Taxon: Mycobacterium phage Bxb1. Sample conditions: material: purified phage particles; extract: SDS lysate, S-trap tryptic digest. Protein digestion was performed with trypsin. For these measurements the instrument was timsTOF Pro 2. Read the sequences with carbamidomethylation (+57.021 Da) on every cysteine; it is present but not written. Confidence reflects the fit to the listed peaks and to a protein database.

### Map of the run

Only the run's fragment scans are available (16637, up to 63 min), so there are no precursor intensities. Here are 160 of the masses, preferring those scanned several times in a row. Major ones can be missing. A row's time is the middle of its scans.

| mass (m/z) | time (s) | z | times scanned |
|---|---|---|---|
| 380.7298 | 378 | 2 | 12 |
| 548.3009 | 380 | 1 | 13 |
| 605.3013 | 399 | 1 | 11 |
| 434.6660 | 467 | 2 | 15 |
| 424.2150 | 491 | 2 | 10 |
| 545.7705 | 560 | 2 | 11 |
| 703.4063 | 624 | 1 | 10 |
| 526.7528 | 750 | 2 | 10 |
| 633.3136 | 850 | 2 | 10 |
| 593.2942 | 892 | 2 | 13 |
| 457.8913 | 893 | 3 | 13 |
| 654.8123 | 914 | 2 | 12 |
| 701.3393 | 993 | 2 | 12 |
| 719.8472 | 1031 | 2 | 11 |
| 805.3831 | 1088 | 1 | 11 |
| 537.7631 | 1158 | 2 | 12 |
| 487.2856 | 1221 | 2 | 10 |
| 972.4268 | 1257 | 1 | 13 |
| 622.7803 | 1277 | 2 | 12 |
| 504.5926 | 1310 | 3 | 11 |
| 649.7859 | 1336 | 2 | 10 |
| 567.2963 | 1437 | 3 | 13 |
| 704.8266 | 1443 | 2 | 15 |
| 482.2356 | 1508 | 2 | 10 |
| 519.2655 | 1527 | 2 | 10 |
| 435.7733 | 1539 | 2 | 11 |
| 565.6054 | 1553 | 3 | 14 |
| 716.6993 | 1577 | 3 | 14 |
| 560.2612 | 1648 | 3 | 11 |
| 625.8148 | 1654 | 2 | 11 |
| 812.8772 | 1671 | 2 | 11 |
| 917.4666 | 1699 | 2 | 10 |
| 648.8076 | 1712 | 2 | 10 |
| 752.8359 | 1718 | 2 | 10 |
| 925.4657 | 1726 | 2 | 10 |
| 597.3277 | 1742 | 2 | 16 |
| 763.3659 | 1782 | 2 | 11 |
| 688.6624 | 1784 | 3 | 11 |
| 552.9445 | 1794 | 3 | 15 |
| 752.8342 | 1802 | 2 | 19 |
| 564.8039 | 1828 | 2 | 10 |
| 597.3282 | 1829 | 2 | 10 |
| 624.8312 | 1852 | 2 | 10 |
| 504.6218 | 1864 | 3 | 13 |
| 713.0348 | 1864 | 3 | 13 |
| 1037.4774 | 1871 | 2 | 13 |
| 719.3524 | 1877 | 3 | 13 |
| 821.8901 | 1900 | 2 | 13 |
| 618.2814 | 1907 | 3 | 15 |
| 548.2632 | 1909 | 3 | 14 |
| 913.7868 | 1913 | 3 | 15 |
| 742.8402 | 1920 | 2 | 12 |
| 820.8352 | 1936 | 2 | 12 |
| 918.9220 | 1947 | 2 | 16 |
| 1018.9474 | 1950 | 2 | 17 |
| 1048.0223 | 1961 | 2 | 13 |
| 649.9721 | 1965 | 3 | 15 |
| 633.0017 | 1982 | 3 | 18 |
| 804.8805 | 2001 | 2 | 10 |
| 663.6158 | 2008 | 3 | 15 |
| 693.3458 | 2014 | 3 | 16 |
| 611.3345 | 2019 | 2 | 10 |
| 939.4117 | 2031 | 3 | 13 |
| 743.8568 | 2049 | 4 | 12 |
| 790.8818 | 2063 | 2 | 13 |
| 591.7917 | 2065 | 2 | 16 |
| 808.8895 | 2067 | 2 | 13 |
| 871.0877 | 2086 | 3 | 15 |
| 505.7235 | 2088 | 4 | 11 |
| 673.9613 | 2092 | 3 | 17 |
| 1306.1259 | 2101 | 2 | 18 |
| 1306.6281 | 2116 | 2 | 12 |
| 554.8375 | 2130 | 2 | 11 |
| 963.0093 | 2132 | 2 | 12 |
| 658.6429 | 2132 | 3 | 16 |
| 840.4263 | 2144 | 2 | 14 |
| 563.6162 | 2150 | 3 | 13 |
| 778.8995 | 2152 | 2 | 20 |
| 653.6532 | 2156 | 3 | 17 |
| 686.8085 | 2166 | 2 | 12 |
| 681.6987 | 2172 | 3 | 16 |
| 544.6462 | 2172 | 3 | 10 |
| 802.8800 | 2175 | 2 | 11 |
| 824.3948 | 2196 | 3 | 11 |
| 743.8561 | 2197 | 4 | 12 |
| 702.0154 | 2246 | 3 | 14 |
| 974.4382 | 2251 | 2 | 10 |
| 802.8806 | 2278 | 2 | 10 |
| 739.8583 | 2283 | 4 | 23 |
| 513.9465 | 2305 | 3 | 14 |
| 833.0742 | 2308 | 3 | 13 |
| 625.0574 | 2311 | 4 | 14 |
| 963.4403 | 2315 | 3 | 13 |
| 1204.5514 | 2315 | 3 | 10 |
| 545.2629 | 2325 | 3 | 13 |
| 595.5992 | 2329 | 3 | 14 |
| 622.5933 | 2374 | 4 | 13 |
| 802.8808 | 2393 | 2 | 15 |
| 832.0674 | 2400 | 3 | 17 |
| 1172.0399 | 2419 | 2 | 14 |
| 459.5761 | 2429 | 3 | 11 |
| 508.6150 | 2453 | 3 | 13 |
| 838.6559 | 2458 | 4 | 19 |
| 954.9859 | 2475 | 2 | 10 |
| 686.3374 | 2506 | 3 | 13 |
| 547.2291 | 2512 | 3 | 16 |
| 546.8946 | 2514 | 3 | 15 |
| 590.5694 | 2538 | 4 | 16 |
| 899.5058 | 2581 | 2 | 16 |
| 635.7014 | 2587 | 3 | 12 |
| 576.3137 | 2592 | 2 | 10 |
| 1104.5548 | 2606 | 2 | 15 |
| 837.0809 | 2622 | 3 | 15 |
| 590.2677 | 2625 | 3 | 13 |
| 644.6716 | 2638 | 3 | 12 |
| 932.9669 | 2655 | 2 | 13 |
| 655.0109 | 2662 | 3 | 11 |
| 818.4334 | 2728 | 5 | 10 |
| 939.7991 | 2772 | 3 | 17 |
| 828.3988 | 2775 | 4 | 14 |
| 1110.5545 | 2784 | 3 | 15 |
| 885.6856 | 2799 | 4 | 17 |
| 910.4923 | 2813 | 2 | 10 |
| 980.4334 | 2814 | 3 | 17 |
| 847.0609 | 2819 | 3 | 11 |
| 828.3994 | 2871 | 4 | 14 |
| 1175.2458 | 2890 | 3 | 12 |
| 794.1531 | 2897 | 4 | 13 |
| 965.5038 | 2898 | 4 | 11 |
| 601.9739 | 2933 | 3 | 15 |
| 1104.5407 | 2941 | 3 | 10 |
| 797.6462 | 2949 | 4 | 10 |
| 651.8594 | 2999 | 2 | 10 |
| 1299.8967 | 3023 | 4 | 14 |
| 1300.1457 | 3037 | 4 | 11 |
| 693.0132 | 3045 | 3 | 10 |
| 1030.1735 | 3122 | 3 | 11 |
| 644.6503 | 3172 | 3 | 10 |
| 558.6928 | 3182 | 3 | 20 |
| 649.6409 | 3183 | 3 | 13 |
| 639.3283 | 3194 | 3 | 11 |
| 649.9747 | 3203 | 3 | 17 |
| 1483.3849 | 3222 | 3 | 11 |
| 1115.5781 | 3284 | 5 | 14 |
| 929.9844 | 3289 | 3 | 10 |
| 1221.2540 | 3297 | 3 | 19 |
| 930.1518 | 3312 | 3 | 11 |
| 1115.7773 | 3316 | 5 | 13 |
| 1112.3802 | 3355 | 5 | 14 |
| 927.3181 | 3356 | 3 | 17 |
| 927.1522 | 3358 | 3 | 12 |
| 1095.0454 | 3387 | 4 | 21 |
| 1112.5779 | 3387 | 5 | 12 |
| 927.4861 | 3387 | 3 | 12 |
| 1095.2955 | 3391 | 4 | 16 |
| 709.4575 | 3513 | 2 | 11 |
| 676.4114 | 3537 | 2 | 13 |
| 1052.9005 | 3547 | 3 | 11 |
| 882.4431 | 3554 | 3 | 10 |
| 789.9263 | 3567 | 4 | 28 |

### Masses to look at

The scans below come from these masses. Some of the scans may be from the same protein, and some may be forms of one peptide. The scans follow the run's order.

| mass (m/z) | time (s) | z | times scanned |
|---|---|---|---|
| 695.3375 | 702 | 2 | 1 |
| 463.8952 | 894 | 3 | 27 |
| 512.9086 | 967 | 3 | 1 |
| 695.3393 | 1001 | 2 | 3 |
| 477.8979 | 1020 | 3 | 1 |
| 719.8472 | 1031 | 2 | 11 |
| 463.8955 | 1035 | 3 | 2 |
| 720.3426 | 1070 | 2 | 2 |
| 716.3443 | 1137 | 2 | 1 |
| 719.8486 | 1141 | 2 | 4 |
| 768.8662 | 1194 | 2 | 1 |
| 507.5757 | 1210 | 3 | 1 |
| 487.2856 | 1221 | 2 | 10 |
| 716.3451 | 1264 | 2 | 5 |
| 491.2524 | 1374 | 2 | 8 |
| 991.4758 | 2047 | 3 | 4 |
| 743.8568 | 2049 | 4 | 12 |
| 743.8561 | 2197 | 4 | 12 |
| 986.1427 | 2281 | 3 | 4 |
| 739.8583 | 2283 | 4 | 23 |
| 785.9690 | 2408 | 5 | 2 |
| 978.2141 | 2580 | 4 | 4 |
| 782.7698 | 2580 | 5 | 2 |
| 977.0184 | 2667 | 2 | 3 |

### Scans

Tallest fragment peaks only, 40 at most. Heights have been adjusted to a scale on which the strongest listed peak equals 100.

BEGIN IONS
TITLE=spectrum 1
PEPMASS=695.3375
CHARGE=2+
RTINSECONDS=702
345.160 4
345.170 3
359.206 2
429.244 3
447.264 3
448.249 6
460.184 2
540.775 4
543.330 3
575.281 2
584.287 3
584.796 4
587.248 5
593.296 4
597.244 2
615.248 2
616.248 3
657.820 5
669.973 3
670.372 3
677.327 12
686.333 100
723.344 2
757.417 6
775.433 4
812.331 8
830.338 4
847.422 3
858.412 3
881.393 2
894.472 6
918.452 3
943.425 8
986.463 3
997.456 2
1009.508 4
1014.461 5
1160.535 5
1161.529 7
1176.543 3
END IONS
Peaks accounted for: 447.264 = y4+, 775.433 = y7+, 593.296 = y11++, 615.248 = b6+, 830.338 = b8+, 943.425 = b9+, 1014.461 = b10+, 429.244 = y4-H2O+, 757.417 = y7-H2O+, 894.472 = y8-H2O+, 1009.508 = y9-H2O+, 540.775 = y10-H2O++, 584.287 = y11-H2O++, 657.820 = y12-H2O++, 345.160 = b4-H2O+, 460.184 = b5-H2O+, 597.244 = b6-H2O+, 812.331 = b8-H2O+, 997.456 = b10-NH3+, 986.463 = a10+, 686.333 = prec-H2O++
Best candidate: GFSADHSQIAQTK
Assignment confidence: 90%

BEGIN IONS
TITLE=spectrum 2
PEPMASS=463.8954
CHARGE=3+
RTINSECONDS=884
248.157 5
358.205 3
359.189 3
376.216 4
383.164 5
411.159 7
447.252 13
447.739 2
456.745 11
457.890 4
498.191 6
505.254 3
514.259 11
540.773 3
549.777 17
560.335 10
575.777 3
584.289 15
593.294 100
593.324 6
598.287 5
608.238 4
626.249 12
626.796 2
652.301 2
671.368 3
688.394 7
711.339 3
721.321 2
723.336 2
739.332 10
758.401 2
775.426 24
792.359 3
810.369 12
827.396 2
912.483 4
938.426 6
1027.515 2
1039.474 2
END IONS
Same neutral mass as scan 1, in a different charge state, but 3 min later. Shared peaks include scan 1's y4+, y7+ and y11++.
Peaks accounted for: 248.157 = y2+, 376.216 = y3+, 447.252 = y4+, 560.335 = y5+, 688.394 = y6+, 775.426 = y7+, 912.483 = y8+, 456.745 = y8++, 1027.515 = y9+, 514.259 = y9++, 549.777 = y10++, 593.294 = y11++, 358.205 = y3-H2O+, 359.189 = y3-NH3+, 671.368 = y6-NH3+, 758.401 = y7-NH3+, 447.739 = y8-H2O++, 505.254 = y9-H2O++, 540.773 = y10-H2O++, 584.289 = y11-H2O++, 457.890 = prec-H2O+++, 411.159 = int(SADH)
Best candidate: GFSADHSQIAQTK
Assignment confidence: 99%

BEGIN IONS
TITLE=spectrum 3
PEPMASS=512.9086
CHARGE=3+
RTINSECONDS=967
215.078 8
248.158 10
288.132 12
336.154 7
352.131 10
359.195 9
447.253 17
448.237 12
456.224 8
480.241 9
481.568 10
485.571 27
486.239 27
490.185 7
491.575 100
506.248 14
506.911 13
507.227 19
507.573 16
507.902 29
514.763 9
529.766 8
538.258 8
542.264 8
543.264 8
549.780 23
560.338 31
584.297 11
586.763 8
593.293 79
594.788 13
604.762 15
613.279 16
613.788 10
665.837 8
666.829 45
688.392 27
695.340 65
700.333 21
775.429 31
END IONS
Relative to scan 2, this peptide measures about 147.04 Da heavier. Shared peaks include scan 2's y2+, y4+, y5+, y6+, y7+, y10++ and y11++.
Peaks accounted for: 248.158 = y2+, 447.253 = y4+, 560.338 = y5+, 688.392 = y6+, 775.429 = y7+, 549.780 = y10++, 593.293 = y11++, 666.829 = y12++, 695.340 = y13++, 352.131 = b3+, 359.195 = y3-NH3+, 448.237 = y8-NH3++, 584.297 = y11-H2O++, 288.132 = b3-CH4SO+, 491.575 = prec-CH4SO+++, 506.911 = prec-H2O+++, 507.227 = prec-NH3+++
Best candidate: M[Oxidation]GFSADHSQIAQTK
Assignment confidence: 99%

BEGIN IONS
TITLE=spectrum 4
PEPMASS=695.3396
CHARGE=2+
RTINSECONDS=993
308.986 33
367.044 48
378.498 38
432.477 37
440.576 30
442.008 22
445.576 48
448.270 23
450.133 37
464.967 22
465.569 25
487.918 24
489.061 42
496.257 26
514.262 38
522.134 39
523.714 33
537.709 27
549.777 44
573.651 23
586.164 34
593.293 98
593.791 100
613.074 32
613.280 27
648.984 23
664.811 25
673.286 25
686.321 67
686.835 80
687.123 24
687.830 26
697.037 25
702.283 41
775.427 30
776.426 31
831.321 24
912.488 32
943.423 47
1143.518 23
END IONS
The same neutral mass as scan 2, in a different charge state, but 2 min later. Recurring here: scan 2's y7+, y8+, y9++, y10++ and y11++.
Peaks accounted for: 775.427 = y7+, 912.488 = y8+, 514.262 = y9++, 549.777 = y10++, 593.293 = y11++, 702.283 = b7+, 943.423 = b9+, 613.280 = b12-H2O++, 593.791 = y11++ isotope
Best candidate: GFSADHSQIAQTK
Assignment confidence: 99%

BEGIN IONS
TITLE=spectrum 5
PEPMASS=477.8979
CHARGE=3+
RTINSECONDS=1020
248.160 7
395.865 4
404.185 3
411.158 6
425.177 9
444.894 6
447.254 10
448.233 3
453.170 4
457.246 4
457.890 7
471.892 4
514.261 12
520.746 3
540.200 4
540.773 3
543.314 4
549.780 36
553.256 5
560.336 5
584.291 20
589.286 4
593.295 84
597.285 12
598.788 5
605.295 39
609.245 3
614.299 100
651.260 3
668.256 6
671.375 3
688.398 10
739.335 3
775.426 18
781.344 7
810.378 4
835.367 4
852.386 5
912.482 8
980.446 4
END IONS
Against scan 4, the neutral mass is about 42.01 Da heavier. The peaks in common include scan 4's y7+, y8+, y9++, y10++ and y11++.
Peaks accounted for: 248.160 = y2+, 447.254 = y4+, 560.336 = y5+, 688.398 = y6+, 775.426 = y7+, 912.482 = y8+, 514.261 = y9++, 549.780 = y10++, 593.295 = y11++, 395.865 = y11+++, 543.314 = y5-NH3+, 671.375 = y6-NH3+, 448.233 = y8-NH3++, 540.773 = y10-H2O++, 584.291 = y11-H2O++, 471.892 = prec-H2O+++, 411.158 = int(SADH)
Best candidate: [Acetyl]-GFSADHSQIAQTK
Assignment confidence: 99%

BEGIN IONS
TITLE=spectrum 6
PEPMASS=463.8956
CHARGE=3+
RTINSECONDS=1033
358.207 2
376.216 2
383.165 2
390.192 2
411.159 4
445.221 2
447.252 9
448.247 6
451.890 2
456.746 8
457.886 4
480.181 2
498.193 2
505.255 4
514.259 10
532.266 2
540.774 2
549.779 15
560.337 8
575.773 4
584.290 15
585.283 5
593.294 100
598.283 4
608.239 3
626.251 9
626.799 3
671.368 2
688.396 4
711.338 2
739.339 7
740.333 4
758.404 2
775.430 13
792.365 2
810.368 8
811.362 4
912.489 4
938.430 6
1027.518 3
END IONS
Same neutral mass as scan 4, at another charge. Recurring here: scan 4's y7+, y8+, y9++, y10++ and y11++.
Peaks accounted for: 376.216 = y3+, 447.252 = y4+, 560.337 = y5+, 688.396 = y6+, 775.430 = y7+, 912.489 = y8+, 456.746 = y8++, 1027.518 = y9+, 514.259 = y9++, 549.779 = y10++, 593.294 = y11++, 358.207 = y3-H2O+, 671.368 = y6-NH3+, 758.404 = y7-NH3+, 505.255 = y9-H2O++, 540.774 = y10-H2O++, 584.290 = y11-H2O++, 457.886 = prec-H2O+++, 411.159 = int(SADH)
Best candidate: GFSADHSQIAQTK
Assignment confidence: 99%

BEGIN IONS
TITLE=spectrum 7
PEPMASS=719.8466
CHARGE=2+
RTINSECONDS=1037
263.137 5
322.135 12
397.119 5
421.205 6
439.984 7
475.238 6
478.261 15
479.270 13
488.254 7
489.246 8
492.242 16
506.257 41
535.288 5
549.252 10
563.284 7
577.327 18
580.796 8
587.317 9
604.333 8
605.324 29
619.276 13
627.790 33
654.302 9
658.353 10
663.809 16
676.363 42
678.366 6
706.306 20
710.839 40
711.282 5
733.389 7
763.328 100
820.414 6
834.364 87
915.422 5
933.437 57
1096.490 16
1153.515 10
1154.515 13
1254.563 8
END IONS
Peaks accounted for: 619.276 = y6+, 706.306 = y7+, 763.328 = y8+, 834.364 = y9+, 933.437 = y10+, 1096.490 = y11+, 1153.515 = y12+, 1254.563 = y13+, 627.790 = y13++, 506.257 = b5+, 605.324 = b6+, 676.363 = b7+, 733.389 = b8+, 820.414 = b9+, 915.422 = y10-H2O+, 654.302 = y14-H2O++, 587.317 = b6-H2O+, 658.353 = b7-H2O+, 478.261 = a5+, 577.327 = a6+, 710.839 = prec-H2O++, 263.137 = int(YV), 322.135 = int(TGY), 421.205 = int(TGYV), 1154.515 = y12+ isotope
Best candidate: LATGYVAGSDNSGAR
Assignment confidence: 99%

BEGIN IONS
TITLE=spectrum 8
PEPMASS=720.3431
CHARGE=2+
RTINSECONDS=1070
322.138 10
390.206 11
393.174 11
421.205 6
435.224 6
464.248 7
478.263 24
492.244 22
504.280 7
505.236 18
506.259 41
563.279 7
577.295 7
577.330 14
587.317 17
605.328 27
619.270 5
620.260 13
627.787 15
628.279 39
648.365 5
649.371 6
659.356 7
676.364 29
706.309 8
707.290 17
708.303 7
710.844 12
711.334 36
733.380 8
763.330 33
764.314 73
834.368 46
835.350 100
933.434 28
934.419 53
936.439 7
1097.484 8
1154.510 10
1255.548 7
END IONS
Relative to scan 7, the neutral mass is about 0.99 Da heavier. Recurring here: scan 7's b5+, b6+, b7+ and b8+. Moved by the same mass: that scan's y6+ to 620.260, y7+ to 707.290, y8+ to 764.314, y9+ to 835.350, y10+ to 934.419.
Peaks accounted for: 390.206 = y4+, 505.236 = y5+, 620.260 = y6+, 707.290 = y7+, 764.314 = y8+, 835.350 = y9+, 934.419 = y10+, 1097.484 = y11+, 1154.510 = y12+, 1255.548 = y13+, 628.279 = y13++, 506.259 = b5+, 605.328 = b6+, 676.364 = b7+, 733.380 = b8+, 619.270 = y13-H2O++, 587.317 = b6-H2O+, 478.263 = a5+, 577.330 = a6+, 648.365 = a7+, 711.334 = prec-H2O++, 322.138 = int(TGY), 393.174 = int(ATGY), 421.205 = int(TGYV)
Best candidate: LATGYVAGSDN[Deamidated]SGAR
Assignment confidence: 98%

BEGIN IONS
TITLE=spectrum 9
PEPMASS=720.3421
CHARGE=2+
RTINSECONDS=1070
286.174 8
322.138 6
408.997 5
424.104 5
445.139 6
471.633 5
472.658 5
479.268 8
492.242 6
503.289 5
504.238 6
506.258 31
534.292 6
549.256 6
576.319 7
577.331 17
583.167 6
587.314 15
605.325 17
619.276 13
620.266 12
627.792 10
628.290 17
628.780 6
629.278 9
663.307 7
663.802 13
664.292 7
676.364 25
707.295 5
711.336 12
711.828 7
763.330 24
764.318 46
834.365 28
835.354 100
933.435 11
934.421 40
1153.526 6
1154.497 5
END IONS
Same precursor as scan 8 and at about the same time. Recurring here: scan 8's b7+, y6+, y7+, y8+, y9+, y10+, y12+ and y13++.
Peaks accounted for: 620.266 = y6+, 707.295 = y7+, 764.318 = y8+, 835.354 = y9+, 934.421 = y10+, 549.256 = y11++, 1154.497 = y12+, 628.290 = y13++, 663.802 = y14++, 286.174 = b3+, 506.258 = b5+, 605.325 = b6+, 676.364 = b7+, 619.276 = y13-H2O++, 587.314 = b6-H2O+, 577.331 = a6+, 711.336 = prec-H2O++, 711.828 = prec-NH3++, 322.138 = int(TGY)
Best candidate: LATGYVAGSDN[Deamidated]SGAR
Assignment confidence: 85%

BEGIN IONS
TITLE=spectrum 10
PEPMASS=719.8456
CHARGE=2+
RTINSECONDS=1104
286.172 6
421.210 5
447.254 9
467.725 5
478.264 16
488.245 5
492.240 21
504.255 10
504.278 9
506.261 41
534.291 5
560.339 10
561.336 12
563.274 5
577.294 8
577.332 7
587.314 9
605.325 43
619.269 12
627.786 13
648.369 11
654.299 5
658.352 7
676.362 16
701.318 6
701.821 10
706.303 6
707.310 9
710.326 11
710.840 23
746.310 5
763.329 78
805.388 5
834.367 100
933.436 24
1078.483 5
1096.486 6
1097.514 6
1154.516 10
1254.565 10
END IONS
The same precursor as scan 7. Recurring here: that scan's y6+, y7+, y8+, y9+, y10+, y11+, y13+ and y13++.
Peaks accounted for: 504.255 = y5+, 619.269 = y6+, 706.303 = y7+, 763.329 = y8+, 834.367 = y9+, 933.436 = y10+, 1096.486 = y11+, 1254.565 = y13+, 627.786 = y13++, 286.172 = b3+, 506.261 = b5+, 605.325 = b6+, 676.362 = b7+, 746.310 = y8-NH3+, 1078.483 = y11-H2O+, 654.299 = y14-H2O++, 488.245 = b5-H2O+, 587.314 = b6-H2O+, 658.352 = b7-H2O+, 478.264 = a5+, 577.332 = a6+, 648.369 = a7+, 710.840 = prec-H2O++
Best candidate: LATGYVAGSDNSGAR
Assignment confidence: 99%

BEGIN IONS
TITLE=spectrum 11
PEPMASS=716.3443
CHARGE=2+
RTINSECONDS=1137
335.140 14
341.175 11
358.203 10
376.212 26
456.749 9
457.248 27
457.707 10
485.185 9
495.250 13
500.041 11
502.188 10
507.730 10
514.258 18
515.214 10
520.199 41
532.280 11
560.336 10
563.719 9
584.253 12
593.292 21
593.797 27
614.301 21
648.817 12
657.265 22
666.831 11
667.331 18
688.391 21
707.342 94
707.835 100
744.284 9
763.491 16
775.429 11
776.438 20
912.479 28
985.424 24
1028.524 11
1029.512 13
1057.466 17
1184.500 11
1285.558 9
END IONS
The same neutral mass as scan 5, at another charge, but 2 min later. Shared peaks include scan 5's y5+, y6+, y7+, y8+, y9++ and y11++.
Peaks accounted for: 376.212 = y3+, 560.336 = y5+, 688.391 = y6+, 775.429 = y7+, 912.479 = y8+, 456.749 = y8++, 514.258 = y9++, 593.292 = y11++, 666.831 = y12++, 520.199 = b5+, 657.265 = b6+, 744.284 = b7+, 985.424 = b9+, 1184.500 = b11+, 1285.558 = b12+, 358.203 = y3-H2O+, 502.188 = b5-H2O+, 584.253 = b11-NH3++, 707.342 = prec-H2O++, 707.835 = prec-NH3++, 593.797 = y11++ isotope
Best candidate: [Acetyl]-GFSADHSQIAQTK
Assignment confidence: 99%

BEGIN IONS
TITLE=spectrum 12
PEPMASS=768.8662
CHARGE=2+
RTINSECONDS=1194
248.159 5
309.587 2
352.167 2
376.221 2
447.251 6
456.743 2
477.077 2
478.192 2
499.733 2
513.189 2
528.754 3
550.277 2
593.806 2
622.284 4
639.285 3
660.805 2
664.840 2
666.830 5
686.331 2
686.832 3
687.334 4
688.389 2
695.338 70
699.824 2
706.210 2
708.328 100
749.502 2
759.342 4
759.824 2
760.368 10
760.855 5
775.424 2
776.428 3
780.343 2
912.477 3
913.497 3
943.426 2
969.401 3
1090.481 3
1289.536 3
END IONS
The same neutral mass as scan 3, at another charge, but 4 min later. Shared peaks include scan 3's y2+, y4+, y6+, y7+, y12++ and y13++.
Peaks accounted for: 248.159 = y2+, 376.221 = y3+, 447.251 = y4+, 688.389 = y6+, 775.424 = y7+, 912.477 = y8+, 456.743 = y8++, 666.830 = y12++, 695.338 = y13++, 1090.481 = b10+, 1289.536 = b12+, 686.331 = y13-H2O++, 686.832 = y13-NH3++, 687.334 = y13-NH3++ isotope
Best candidate: M[Oxidation]GFSADHSQIAQTK
Assignment confidence: 90%

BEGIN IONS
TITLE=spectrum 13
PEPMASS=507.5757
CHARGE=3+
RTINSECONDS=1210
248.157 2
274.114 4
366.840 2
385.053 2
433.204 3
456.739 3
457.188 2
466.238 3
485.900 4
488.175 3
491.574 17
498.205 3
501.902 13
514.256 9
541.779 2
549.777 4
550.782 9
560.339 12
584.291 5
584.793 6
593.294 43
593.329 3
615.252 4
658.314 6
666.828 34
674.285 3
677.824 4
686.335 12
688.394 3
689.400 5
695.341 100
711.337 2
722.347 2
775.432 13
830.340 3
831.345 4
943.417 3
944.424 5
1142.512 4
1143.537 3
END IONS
Compared with scan 3, the neutral mass is about 16.00 Da lighter. Shared peaks include that scan's y2+, y5+, y6+, y7+, y10++, y11++, y12++ and y13++.
Peaks accounted for: 248.157 = y2+, 560.339 = y5+, 688.394 = y6+, 775.432 = y7+, 514.256 = y9++, 549.777 = y10++, 593.294 = y11++, 666.828 = y12++, 695.341 = y13++, 584.291 = y11-H2O++, 658.314 = y12-NH3++, 686.335 = y13-H2O++, 501.902 = prec-NH3+++, 466.238 = int(HSQI), 584.793 = y11-H2O++ isotope
Best candidate: MGFSADHSQIAQTK
Assignment confidence: 99%

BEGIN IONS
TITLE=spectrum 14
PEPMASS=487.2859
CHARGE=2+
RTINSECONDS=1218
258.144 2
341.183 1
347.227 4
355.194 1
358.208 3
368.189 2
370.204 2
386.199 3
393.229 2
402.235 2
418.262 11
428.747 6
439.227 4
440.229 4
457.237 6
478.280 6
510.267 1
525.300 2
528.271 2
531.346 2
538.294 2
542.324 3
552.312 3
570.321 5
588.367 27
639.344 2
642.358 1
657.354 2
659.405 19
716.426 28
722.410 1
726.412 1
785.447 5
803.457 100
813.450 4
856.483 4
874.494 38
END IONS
Peaks accounted for: 347.227 = y3+, 418.262 = y4+, 531.346 = y5+, 588.367 = y6+, 659.405 = y7+, 716.426 = y8+, 803.457 = y9+, 402.235 = y9++, 874.494 = y10+, 258.144 = b3+, 386.199 = b5+, 785.447 = y9-H2O+, 393.229 = y9-H2O++, 856.483 = y10-H2O+, 428.747 = y10-H2O++, 368.189 = b5-H2O+, 538.294 = b7-H2O+, 722.410 = b9-H2O+, 358.208 = a5+, 478.280 = prec-H2O++
Best candidate: VASGAGIALSK
Assignment confidence: 99%

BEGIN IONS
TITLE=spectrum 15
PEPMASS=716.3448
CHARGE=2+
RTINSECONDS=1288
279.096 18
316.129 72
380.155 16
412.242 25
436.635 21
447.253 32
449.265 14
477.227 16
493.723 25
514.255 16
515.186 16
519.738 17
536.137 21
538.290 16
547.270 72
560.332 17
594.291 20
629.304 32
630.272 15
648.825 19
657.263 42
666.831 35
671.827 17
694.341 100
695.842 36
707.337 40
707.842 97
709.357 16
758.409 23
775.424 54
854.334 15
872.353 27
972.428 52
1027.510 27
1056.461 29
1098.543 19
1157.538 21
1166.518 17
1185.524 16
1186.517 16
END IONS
Same precursor as scan 11, but 3 min later. Shared peaks include that scan's b6+, y5+, y7+, y9++ and y12++.
Peaks accounted for: 447.253 = y4+, 560.332 = y5+, 775.424 = y7+, 1027.510 = y9+, 514.255 = y9++, 1098.543 = y10+, 666.831 = y12++, 657.263 = b6+, 872.353 = b8+, 1056.461 = b10+, 758.409 = y7-NH3+, 316.129 = b3-H2O+, 854.334 = b8-H2O+, 519.738 = b10-H2O++, 1166.518 = b11-H2O+, 707.337 = prec-H2O++, 707.842 = prec-NH3++
Best candidate: [Acetyl]-GFSADHSQIAQTK
Assignment confidence: 99%

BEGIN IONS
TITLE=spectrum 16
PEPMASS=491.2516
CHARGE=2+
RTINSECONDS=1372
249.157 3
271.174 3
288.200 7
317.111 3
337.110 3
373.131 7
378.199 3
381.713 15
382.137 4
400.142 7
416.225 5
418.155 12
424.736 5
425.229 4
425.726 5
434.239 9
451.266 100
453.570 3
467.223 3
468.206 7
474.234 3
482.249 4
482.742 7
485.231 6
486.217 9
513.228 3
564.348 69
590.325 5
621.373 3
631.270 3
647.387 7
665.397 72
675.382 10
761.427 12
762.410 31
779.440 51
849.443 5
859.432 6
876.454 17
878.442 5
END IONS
Peaks accounted for: 288.200 = y2+, 451.266 = y3+, 564.348 = y4+, 665.397 = y5+, 779.440 = y6+, 317.111 = b3+, 418.155 = b4+, 271.174 = y2-NH3+, 434.239 = y3-NH3+, 647.387 = y5-H2O+, 761.427 = y6-H2O+, 762.410 = y6-NH3+, 381.713 = y6-NH3++, 849.443 = y7-NH3+, 424.736 = y7-H2O++, 425.229 = y7-NH3++, 400.142 = b4-H2O+, 513.228 = b5-H2O+, 482.249 = prec-H2O++, 482.742 = prec-NH3++, 378.199 = int(TIY)
Best candidate: DSNTIYLR
Assignment confidence: 99%

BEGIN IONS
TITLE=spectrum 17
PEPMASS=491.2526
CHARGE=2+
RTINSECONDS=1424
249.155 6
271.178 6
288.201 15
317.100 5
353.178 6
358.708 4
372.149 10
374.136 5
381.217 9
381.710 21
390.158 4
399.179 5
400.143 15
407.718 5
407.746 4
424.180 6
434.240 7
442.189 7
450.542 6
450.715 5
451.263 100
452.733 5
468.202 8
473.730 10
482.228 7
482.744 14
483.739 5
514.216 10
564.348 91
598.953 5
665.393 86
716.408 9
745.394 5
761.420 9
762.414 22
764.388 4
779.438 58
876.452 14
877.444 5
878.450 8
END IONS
The same precursor as scan 16. Recurring here: that scan's y2+, y3+, y4+, y5+ and y6+.
Peaks accounted for: 288.201 = y2+, 451.263 = y3+, 564.348 = y4+, 665.393 = y5+, 779.438 = y6+, 271.178 = y2-NH3+, 434.240 = y3-NH3+, 761.420 = y6-H2O+, 762.414 = y6-NH3+, 381.217 = y6-H2O++, 381.710 = y6-NH3++, 400.143 = b4-H2O+, 514.216 = b5-NH3+
Best candidate: DSNTIYLR
Assignment confidence: 99%

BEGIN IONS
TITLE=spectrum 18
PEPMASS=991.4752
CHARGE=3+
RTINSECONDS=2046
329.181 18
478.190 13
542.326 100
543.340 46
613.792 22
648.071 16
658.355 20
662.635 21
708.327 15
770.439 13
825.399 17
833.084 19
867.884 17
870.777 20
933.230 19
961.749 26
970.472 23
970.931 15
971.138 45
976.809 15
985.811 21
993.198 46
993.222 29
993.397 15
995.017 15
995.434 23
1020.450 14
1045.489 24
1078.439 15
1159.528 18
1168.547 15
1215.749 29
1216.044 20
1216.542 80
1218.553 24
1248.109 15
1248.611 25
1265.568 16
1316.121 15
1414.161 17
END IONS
Peaks accounted for: 542.326 = y5+, 329.181 = y6++, 770.439 = y7+, 1248.109 = y22++, 478.190 = b5+, 867.884 = b16++, 1020.450 = b19++, 1216.044 = b22++, 1248.611 = y22++ isotope
Best candidate: GFSADHSQIAQTKDTM[Oxidation]FTGYLDPVQAK
Assignment confidence: 60%

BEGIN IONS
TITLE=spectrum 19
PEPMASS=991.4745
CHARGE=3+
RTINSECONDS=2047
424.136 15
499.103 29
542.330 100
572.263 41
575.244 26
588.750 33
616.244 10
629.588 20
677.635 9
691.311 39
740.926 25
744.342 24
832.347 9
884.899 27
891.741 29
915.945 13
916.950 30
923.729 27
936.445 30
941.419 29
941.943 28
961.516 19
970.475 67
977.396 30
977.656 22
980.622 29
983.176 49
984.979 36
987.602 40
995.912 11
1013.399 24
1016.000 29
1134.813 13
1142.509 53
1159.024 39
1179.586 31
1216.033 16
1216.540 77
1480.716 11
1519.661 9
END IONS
Peaks accounted for: 542.330 = y5+, 915.945 = y16++, 1179.586 = y21++, 1142.509 = b11+, 941.419 = b17++, 1216.033 = b22++
Best candidate: GFSADHSQIAQTKDTM[Oxidation]FTGYLDPVQAK
Assignment confidence: 60%

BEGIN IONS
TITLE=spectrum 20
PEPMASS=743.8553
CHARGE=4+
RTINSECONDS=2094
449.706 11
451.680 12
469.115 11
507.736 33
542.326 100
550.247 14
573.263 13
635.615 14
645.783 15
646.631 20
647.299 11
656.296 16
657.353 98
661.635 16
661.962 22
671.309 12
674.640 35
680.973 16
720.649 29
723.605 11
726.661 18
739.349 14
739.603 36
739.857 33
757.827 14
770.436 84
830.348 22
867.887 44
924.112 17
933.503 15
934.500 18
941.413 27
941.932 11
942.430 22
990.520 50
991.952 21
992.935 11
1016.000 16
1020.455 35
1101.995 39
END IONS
Peaks accounted for: 542.326 = y5+, 657.353 = y6+, 770.436 = y7+, 933.503 = y8+, 990.520 = y9+, 830.348 = b8+, 507.736 = b10++, 867.887 = b16++, 941.413 = b17++, 991.952 = b18++, 661.635 = b18+++, 1020.455 = b19++, 1101.995 = b20++, 739.349 = prec-H2O++++, 739.603 = prec-NH3++++, 739.857 = prec-NH3++++ isotope
Best candidate: GFSADHSQIAQTKDTM[Oxidation]FTGYLDPVQAK
Assignment confidence: 90%

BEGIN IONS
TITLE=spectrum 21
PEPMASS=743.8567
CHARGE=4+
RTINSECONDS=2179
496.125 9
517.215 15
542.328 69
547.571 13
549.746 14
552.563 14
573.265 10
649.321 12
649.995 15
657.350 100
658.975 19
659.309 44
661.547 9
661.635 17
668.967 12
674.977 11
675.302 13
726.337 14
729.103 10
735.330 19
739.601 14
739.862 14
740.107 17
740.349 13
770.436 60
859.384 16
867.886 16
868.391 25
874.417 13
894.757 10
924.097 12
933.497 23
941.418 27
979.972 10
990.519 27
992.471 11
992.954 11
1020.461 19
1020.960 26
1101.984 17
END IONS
The same precursor as scan 20. The peaks in common include that scan's b18+++, b19++, b20++, y5+, y6+, y7+, y8+ and y9+.
Peaks accounted for: 542.328 = y5+, 657.350 = y6+, 770.436 = y7+, 933.497 = y8+, 990.519 = y9+, 979.972 = y17++, 867.886 = b16++, 941.418 = b17++, 661.635 = b18+++, 1020.461 = b19++, 1101.984 = b20++, 735.330 = b14-NH3++, 739.601 = prec-NH3++++, 868.391 = b16++ isotope, 1020.960 = b19++ isotope
Best candidate: GFSADHSQIAQTKDTM[Oxidation]FTGYLDPVQAK
Assignment confidence: 90%

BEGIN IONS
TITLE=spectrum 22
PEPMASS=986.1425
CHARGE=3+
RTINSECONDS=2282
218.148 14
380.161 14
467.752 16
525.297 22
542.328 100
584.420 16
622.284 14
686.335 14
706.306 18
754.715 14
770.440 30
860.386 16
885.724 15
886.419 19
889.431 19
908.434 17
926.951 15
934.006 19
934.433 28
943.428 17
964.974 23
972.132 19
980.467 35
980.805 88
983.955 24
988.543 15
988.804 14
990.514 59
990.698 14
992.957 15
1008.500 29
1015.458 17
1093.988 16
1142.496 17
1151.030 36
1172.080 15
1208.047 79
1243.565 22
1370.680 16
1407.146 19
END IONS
Compared with scan 20, this peptide measures about 15.99 Da lighter. Shared peaks include scan 20's y5+, y7+ and y9+. Shifted by that mass, divided by the ion's charge: scan 20's b18++ to 983.955, b20++ to 1093.988.
Peaks accounted for: 218.148 = y2+, 542.328 = y5+, 770.440 = y7+, 990.514 = y9+, 943.428 = b9+, 1243.565 = b12+, 622.284 = b12++, 686.335 = b13++, 983.955 = b18++, 1093.988 = b20++, 1208.047 = b22++, 525.297 = y5-NH3+, 980.467 = prec-NH3+++, 380.161 = int(TMF), 980.805 = prec-NH3+++ isotope
Best candidate: GFSADHSQIAQTKDTMFTGYLDPVQAK
Assignment confidence: 90%

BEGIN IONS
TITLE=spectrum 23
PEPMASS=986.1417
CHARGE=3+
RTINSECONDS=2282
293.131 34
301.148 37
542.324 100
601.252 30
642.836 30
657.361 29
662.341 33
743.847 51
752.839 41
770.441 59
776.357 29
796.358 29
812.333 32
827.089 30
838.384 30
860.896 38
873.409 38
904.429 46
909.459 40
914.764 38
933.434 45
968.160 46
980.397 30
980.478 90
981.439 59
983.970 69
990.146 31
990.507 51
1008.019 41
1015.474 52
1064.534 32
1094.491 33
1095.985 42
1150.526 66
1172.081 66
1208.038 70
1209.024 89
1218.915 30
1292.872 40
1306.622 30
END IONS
The same precursor as scan 22 and at about the same time. Shared peaks include scan 22's b18++, b22++, y5+, y7+ and y9+.
Peaks accounted for: 542.324 = y5+, 657.361 = y6+, 770.441 = y7+, 990.507 = y9+, 743.847 = b14++, 933.434 = b17++, 983.970 = b18++, 1150.526 = b21++, 1208.038 = b22++, 812.333 = b8-H2O+, 980.478 = prec-NH3+++, 301.148 = int(AQT)
Best candidate: GFSADHSQIAQTKDTMFTGYLDPVQAK
Assignment confidence: 60%

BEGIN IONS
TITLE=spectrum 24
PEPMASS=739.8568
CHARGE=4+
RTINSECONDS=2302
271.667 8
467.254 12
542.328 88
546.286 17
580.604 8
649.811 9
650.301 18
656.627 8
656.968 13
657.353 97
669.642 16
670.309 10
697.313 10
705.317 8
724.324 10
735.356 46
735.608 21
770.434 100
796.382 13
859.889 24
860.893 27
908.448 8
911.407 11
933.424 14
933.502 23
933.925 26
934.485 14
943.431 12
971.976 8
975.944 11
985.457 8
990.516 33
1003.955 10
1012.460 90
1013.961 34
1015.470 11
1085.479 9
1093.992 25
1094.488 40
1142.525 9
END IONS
Same neutral mass as scan 22, in a different charge state and at about the same time. Recurring here: that scan's b9+, b20++, y5+, y7+ and y9+.
Peaks accounted for: 542.328 = y5+, 271.667 = y5++, 657.353 = y6+, 770.434 = y7+, 933.502 = y8+, 467.254 = y8++, 990.516 = y9+, 546.286 = y10++, 971.976 = y17++, 943.431 = b9+, 1142.525 = b11+, 859.889 = b16++, 933.424 = b17++, 1012.460 = b19++, 1093.992 = b20++, 1003.955 = b19-NH3++, 1085.479 = b20-NH3++, 735.356 = prec-H2O++++, 735.608 = prec-NH3++++, 933.925 = b17++ isotope, 1094.488 = b20++ isotope
Best candidate: GFSADHSQIAQTKDTMFTGYLDPVQAK
Assignment confidence: 90%

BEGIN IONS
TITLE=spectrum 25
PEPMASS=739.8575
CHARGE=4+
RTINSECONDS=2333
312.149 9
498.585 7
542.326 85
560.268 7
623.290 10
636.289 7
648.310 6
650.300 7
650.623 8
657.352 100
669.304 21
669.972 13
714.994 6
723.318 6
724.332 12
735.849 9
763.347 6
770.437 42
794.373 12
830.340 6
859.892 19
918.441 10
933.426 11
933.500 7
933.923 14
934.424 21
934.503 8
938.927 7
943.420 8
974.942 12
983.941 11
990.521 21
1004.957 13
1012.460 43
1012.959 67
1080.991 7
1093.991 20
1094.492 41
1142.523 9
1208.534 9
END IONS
Same precursor as scan 24. Shared peaks include that scan's b17++, b19++, b20++, y5+, y6+, y7+, y8+ and y9+.
Peaks accounted for: 542.326 = y5+, 657.352 = y6+, 770.437 = y7+, 933.500 = y8+, 990.521 = y9+, 830.340 = b8+, 943.420 = b9+, 1142.523 = b11+, 794.373 = b15++, 859.892 = b16++, 933.426 = b17++, 983.941 = b18++, 1012.460 = b19++, 1093.991 = b20++, 974.942 = b18-H2O++, 933.923 = b17++ isotope, 934.424 = b17++ 2nd isotope, 1012.959 = b19++ isotope, 1094.492 = b20++ isotope
Best candidate: GFSADHSQIAQTKDTMFTGYLDPVQAK
Assignment confidence: 90%

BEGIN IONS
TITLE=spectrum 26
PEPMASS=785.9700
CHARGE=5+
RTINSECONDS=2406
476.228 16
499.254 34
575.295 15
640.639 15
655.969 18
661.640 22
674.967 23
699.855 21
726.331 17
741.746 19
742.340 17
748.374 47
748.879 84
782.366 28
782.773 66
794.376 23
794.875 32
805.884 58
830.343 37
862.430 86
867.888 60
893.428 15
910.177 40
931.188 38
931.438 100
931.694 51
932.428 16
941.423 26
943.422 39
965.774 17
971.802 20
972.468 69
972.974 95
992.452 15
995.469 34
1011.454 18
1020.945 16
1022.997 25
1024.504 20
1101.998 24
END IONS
Against scan 21, this peptide measures about 953.42 Da heavier. Shared peaks include scan 21's b16++, b17++, b18+++ and b20++.
Peaks accounted for: 476.228 = y4+, 699.855 = y12++, 748.374 = y13++, 499.254 = y13+++, 805.884 = y14++, 862.430 = y15++, 575.295 = y15+++, 972.468 = y17++, 1022.997 = y18++, 830.343 = b8+, 943.422 = b9+, 794.376 = b15++, 867.888 = b16++, 941.423 = b17++, 661.640 = b18+++, 1101.998 = b20++, 932.428 = b17-H2O++, 1011.454 = b19-H2O++, 782.366 = prec-H2O^5, 748.879 = y13++ isotope, 794.875 = b15++ isotope, 972.974 = y17++ isotope
Best candidate: GFSADHSQIAQTKDTM[Oxidation]FTGYLDPVQAKDYFAEAEK
Assignment confidence: 90%

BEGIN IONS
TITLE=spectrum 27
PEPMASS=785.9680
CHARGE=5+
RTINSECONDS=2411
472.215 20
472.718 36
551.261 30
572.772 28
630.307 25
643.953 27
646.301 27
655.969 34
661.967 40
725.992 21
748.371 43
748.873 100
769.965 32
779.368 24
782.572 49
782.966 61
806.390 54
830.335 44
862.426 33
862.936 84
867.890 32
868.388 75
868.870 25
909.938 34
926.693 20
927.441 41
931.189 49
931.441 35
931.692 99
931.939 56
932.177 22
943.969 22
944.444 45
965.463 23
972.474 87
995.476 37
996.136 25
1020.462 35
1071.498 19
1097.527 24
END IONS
Same precursor as scan 26 and at about the same time. Recurring here: scan 26's b8+, b16++, y13++, y15++ and y17++.
Peaks accounted for: 748.371 = y13++, 862.426 = y15++, 943.969 = y16++, 972.474 = y17++, 830.335 = b8+, 472.215 = b9++, 867.890 = b16++, 1020.462 = b19++, 782.572 = prec-NH3^5
Best candidate: GFSADHSQIAQTKDTM[Oxidation]FTGYLDPVQAKDYFAEAEK
Assignment confidence: 60%

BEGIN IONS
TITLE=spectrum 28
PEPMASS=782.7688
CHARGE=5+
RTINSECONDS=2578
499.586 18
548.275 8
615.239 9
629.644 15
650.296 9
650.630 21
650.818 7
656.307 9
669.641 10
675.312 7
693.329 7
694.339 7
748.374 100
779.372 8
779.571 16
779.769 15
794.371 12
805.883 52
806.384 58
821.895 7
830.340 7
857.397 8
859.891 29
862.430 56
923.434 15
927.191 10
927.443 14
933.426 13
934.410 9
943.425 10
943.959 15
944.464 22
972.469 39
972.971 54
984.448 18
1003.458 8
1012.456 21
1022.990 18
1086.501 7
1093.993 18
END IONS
Compared with scan 26, the neutral mass is about 16.01 Da lighter. The peaks in common include scan 26's b8+, b9+, b15++, y13++, y14++, y15++, y17++ and y18++. Moved by the same mass, divided by the ion's charge: scan 26's b16++ to 859.891, b17++ to 933.426, b18+++ to 656.307, b20++ to 1093.993.
Peaks accounted for: 694.339 = y6+, 857.397 = y7+, 748.374 = y13++, 805.883 = y14++, 862.430 = y15++, 943.959 = y16++, 629.644 = y16+++, 972.469 = y17++, 1022.990 = y18++, 923.434 = y24+++, 830.340 = b8+, 943.425 = b9+, 794.371 = b15++, 859.891 = b16++, 933.426 = b17++, 656.307 = b18+++, 1012.456 = b19++, 675.312 = b19+++, 1093.993 = b20++, 1003.458 = b19-H2O++, 779.372 = prec-NH3^5, 779.571 = prec-NH3^5 isotope, 779.769 = prec-NH3^5 2nd isotope, 806.384 = y14++ isotope, 944.464 = y16++ isotope, 972.971 = y17++ isotope
Best candidate: GFSADHSQIAQTKDTMFTGYLDPVQAKDYFAEAEK
Assignment confidence: 90%

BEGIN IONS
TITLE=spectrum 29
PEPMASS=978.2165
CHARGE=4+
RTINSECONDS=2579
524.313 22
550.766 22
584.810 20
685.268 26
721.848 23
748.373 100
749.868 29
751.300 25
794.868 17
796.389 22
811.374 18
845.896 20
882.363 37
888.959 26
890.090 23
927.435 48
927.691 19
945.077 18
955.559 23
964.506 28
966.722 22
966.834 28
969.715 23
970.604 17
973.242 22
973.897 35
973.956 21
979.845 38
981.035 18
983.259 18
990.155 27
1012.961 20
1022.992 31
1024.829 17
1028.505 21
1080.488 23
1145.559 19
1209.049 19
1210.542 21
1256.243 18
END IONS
Peaks accounted for: 550.766 = y9++, 748.373 = y13++, 1022.992 = y18++, 1145.559 = b31+++, 973.956 = prec-NH3++++
Best candidate: GFSADHSQIAQTKDTMFTGYLDPVQAKDYFAEAEK
Assignment confidence: 60%

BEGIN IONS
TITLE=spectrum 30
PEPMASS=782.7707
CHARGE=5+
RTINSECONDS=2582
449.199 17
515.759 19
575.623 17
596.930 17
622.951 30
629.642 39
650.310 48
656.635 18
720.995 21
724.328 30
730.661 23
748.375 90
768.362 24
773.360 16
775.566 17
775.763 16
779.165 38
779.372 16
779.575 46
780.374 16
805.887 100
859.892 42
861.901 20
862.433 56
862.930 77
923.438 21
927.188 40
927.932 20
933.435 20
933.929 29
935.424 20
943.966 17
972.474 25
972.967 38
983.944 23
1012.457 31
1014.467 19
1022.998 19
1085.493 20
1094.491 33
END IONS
The same precursor as scan 28 and at about the same time. Shared peaks include that scan's y13++, y14++, y15++, y16++, y16+++, y17++, y18++ and y24+++.
Peaks accounted for: 650.310 = y11++, 748.375 = y13++, 805.887 = y14++, 862.433 = y15++, 943.966 = y16++, 629.642 = y16+++, 972.474 = y17++, 1022.998 = y18++, 923.438 = y24+++, 1014.467 = b10+, 859.892 = b16++, 933.435 = b17++, 983.944 = b18++, 1012.457 = b19++, 1085.493 = b20-NH3++, 779.165 = prec-H2O^5, 779.372 = prec-NH3^5, 449.199 = int(GYLD), 779.575 = prec-NH3^5 isotope, 862.930 = y15++ isotope, 933.929 = b17++ isotope
Best candidate: GFSADHSQIAQTKDTMFTGYLDPVQAKDYFAEAEK
Assignment confidence: 90%

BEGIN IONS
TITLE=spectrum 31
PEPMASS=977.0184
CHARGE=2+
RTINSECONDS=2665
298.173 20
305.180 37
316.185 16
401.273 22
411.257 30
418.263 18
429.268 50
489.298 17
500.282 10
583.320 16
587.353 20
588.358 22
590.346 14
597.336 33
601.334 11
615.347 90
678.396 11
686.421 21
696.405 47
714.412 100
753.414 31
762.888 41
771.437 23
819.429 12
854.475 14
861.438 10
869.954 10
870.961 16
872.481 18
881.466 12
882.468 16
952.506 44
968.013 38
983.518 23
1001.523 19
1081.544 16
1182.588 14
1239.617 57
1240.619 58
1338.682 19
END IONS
Peaks accounted for: 305.180 = y3+, 418.263 = y4+, 489.298 = y5+, 590.346 = y6+, 753.414 = y7+, 881.466 = y8+, 952.506 = y9+, 1081.544 = y10+, 1182.588 = y11+, 1239.617 = y12+, 1338.682 = y13+, 762.888 = y14++, 819.429 = y15++, 869.954 = y16++, 316.185 = b3+, 429.268 = b4+, 615.347 = b5+, 714.412 = b6+, 771.437 = b7+, 872.481 = b8+, 1001.523 = b9+, 861.438 = y16-NH3++, 298.173 = b3-H2O+, 411.257 = b4-H2O+, 597.336 = b5-H2O+, 696.405 = b6-H2O+, 854.475 = b8-H2O+, 983.518 = b9-H2O+, 401.273 = a4+, 587.353 = a5+, 686.421 = a6+, 968.013 = prec-H2O++, 500.282 = int(TIWV), 1240.619 = y12+ isotope
Best candidate: TLTIWVGTEAQYTAIGTK
Assignment confidence: 99%

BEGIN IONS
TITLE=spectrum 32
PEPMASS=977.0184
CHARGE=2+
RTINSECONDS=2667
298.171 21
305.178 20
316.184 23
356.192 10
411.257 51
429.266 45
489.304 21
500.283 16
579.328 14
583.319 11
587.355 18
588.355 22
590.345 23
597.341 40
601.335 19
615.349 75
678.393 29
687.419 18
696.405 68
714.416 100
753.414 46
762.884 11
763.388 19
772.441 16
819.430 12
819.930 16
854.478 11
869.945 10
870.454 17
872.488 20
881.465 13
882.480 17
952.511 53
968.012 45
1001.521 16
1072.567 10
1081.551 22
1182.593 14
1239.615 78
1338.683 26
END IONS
Same precursor as scan 31 and at about the same time. Shared peaks include that scan's y9+, y10+, y11+, y12+, y13+, y14++, y15++ and y16++.
Peaks accounted for: 305.178 = y3+, 489.304 = y5+, 590.345 = y6+, 753.414 = y7+, 881.465 = y8+, 952.511 = y9+, 1081.551 = y10+, 1182.593 = y11+, 1239.615 = y12+, 1338.683 = y13+, 762.884 = y14++, 819.430 = y15++, 869.945 = y16++, 316.184 = b3+, 429.266 = b4+, 615.349 = b5+, 714.416 = b6+, 872.488 = b8+, 1001.521 = b9+, 1072.567 = b10+, 298.171 = b3-H2O+, 411.257 = b4-H2O+, 597.341 = b5-H2O+, 696.405 = b6-H2O+, 854.478 = b8-H2O+, 587.355 = a5+, 968.012 = prec-H2O++, 500.283 = int(TIWV), 763.388 = y14++ isotope, 819.930 = y15++ isotope, 870.454 = y16++ isotope
Best candidate: TLTIWVGTEAQYTAIGTK
Assignment confidence: 99%

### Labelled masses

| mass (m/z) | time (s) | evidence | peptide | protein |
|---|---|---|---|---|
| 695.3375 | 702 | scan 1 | GFSADHSQIAQTK | Major capsid protein (Q9B0A7) |
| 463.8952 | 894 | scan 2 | GFSADHSQIAQTK | Major capsid protein (Q9B0A7) |
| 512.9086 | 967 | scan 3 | M[Oxidation]GFSADHSQIAQTK | Major capsid protein (Q9B0A7) |
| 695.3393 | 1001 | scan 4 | GFSADHSQIAQTK | Major capsid protein (Q9B0A7) |
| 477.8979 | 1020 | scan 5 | [Acetyl]-GFSADHSQIAQTK | Major capsid protein (Q9B0A7) |
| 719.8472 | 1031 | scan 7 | LATGYVAGSDNSGAR | Minor tail protein gp31 C-terminal domain-containing protein (Q9B0B7) |
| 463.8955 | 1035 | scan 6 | GFSADHSQIAQTK | Major capsid protein (Q9B0A7) |
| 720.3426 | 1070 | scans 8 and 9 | LATGYVAGSDN[Deamidated]SGAR | Minor tail protein gp31 C-terminal domain-containing protein (Q9B0B7) |
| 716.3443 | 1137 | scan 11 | [Acetyl]-GFSADHSQIAQTK | Major capsid protein (Q9B0A7) |
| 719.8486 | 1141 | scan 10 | LATGYVAGSDNSGAR | Minor tail protein gp31 C-terminal domain-containing protein (Q9B0B7) |
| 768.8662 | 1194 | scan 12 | M[Oxidation]GFSADHSQIAQTK | Major capsid protein (Q9B0A7) |
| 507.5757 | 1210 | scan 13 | MGFSADHSQIAQTK | Major capsid protein (Q9B0A7) |
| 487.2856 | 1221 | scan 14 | VASGAGIALSK | Minor tail protein gp31 C-terminal domain-containing protein (Q9B0B7) |
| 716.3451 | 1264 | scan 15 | [Acetyl]-GFSADHSQIAQTK | Major capsid protein (Q9B0A7) |
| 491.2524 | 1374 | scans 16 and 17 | DSNTIYLR | Minor tail protein gp31 C-terminal domain-containing protein (Q9B0B7) |
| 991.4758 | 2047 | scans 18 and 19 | GFSADHSQIAQTKDTM[Oxidation]FTGYLDPVQAK (uncertain) | Major capsid protein (Q9B0A7), if the peptide is right |
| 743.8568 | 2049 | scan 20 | GFSADHSQIAQTKDTM[Oxidation]FTGYLDPVQAK | Major capsid protein (Q9B0A7) |
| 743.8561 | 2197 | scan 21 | GFSADHSQIAQTKDTM[Oxidation]FTGYLDPVQAK | Major capsid protein (Q9B0A7) |
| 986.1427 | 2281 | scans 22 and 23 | GFSADHSQIAQTKDTMFTGYLDPVQAK | Major capsid protein (Q9B0A7) |
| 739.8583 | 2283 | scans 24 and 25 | GFSADHSQIAQTKDTMFTGYLDPVQAK | Major capsid protein (Q9B0A7) |
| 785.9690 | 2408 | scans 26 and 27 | GFSADHSQIAQTKDTM[Oxidation]FTGYLDPVQAKDYFAEAEK | Major capsid protein (Q9B0A7) |
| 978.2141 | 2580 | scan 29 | GFSADHSQIAQTKDTMFTGYLDPVQAKDYFAEAEK (uncertain) | Major capsid protein (Q9B0A7), if the peptide is right |
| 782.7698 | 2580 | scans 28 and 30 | GFSADHSQIAQTKDTMFTGYLDPVQAKDYFAEAEK | Major capsid protein (Q9B0A7) |
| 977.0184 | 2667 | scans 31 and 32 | TLTIWVGTEAQYTAIGTK | Minor tail protein gp31 C-terminal domain-containing protein (Q9B0B7) |

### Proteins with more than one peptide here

- Scans 1, 2, 3, 4, 5, 6, 11, 12, 13, 15, 20, 21, 22, 24, 25, 26, 28 and 30: 4 peptides of Major capsid protein (14, Q9B0A7). These scans cover residues 1-36 of its 397 residues. Scans 18, 19, 23, 27 and 29 may belong here too.
- Scans 7, 8, 9, 10, 14, 16, 17, 31 and 32: 4 peptides of Minor tail protein gp31 C-terminal domain-containing protein (4, Q9B0B7). These scans cover residues 303-354 of its 356 residues.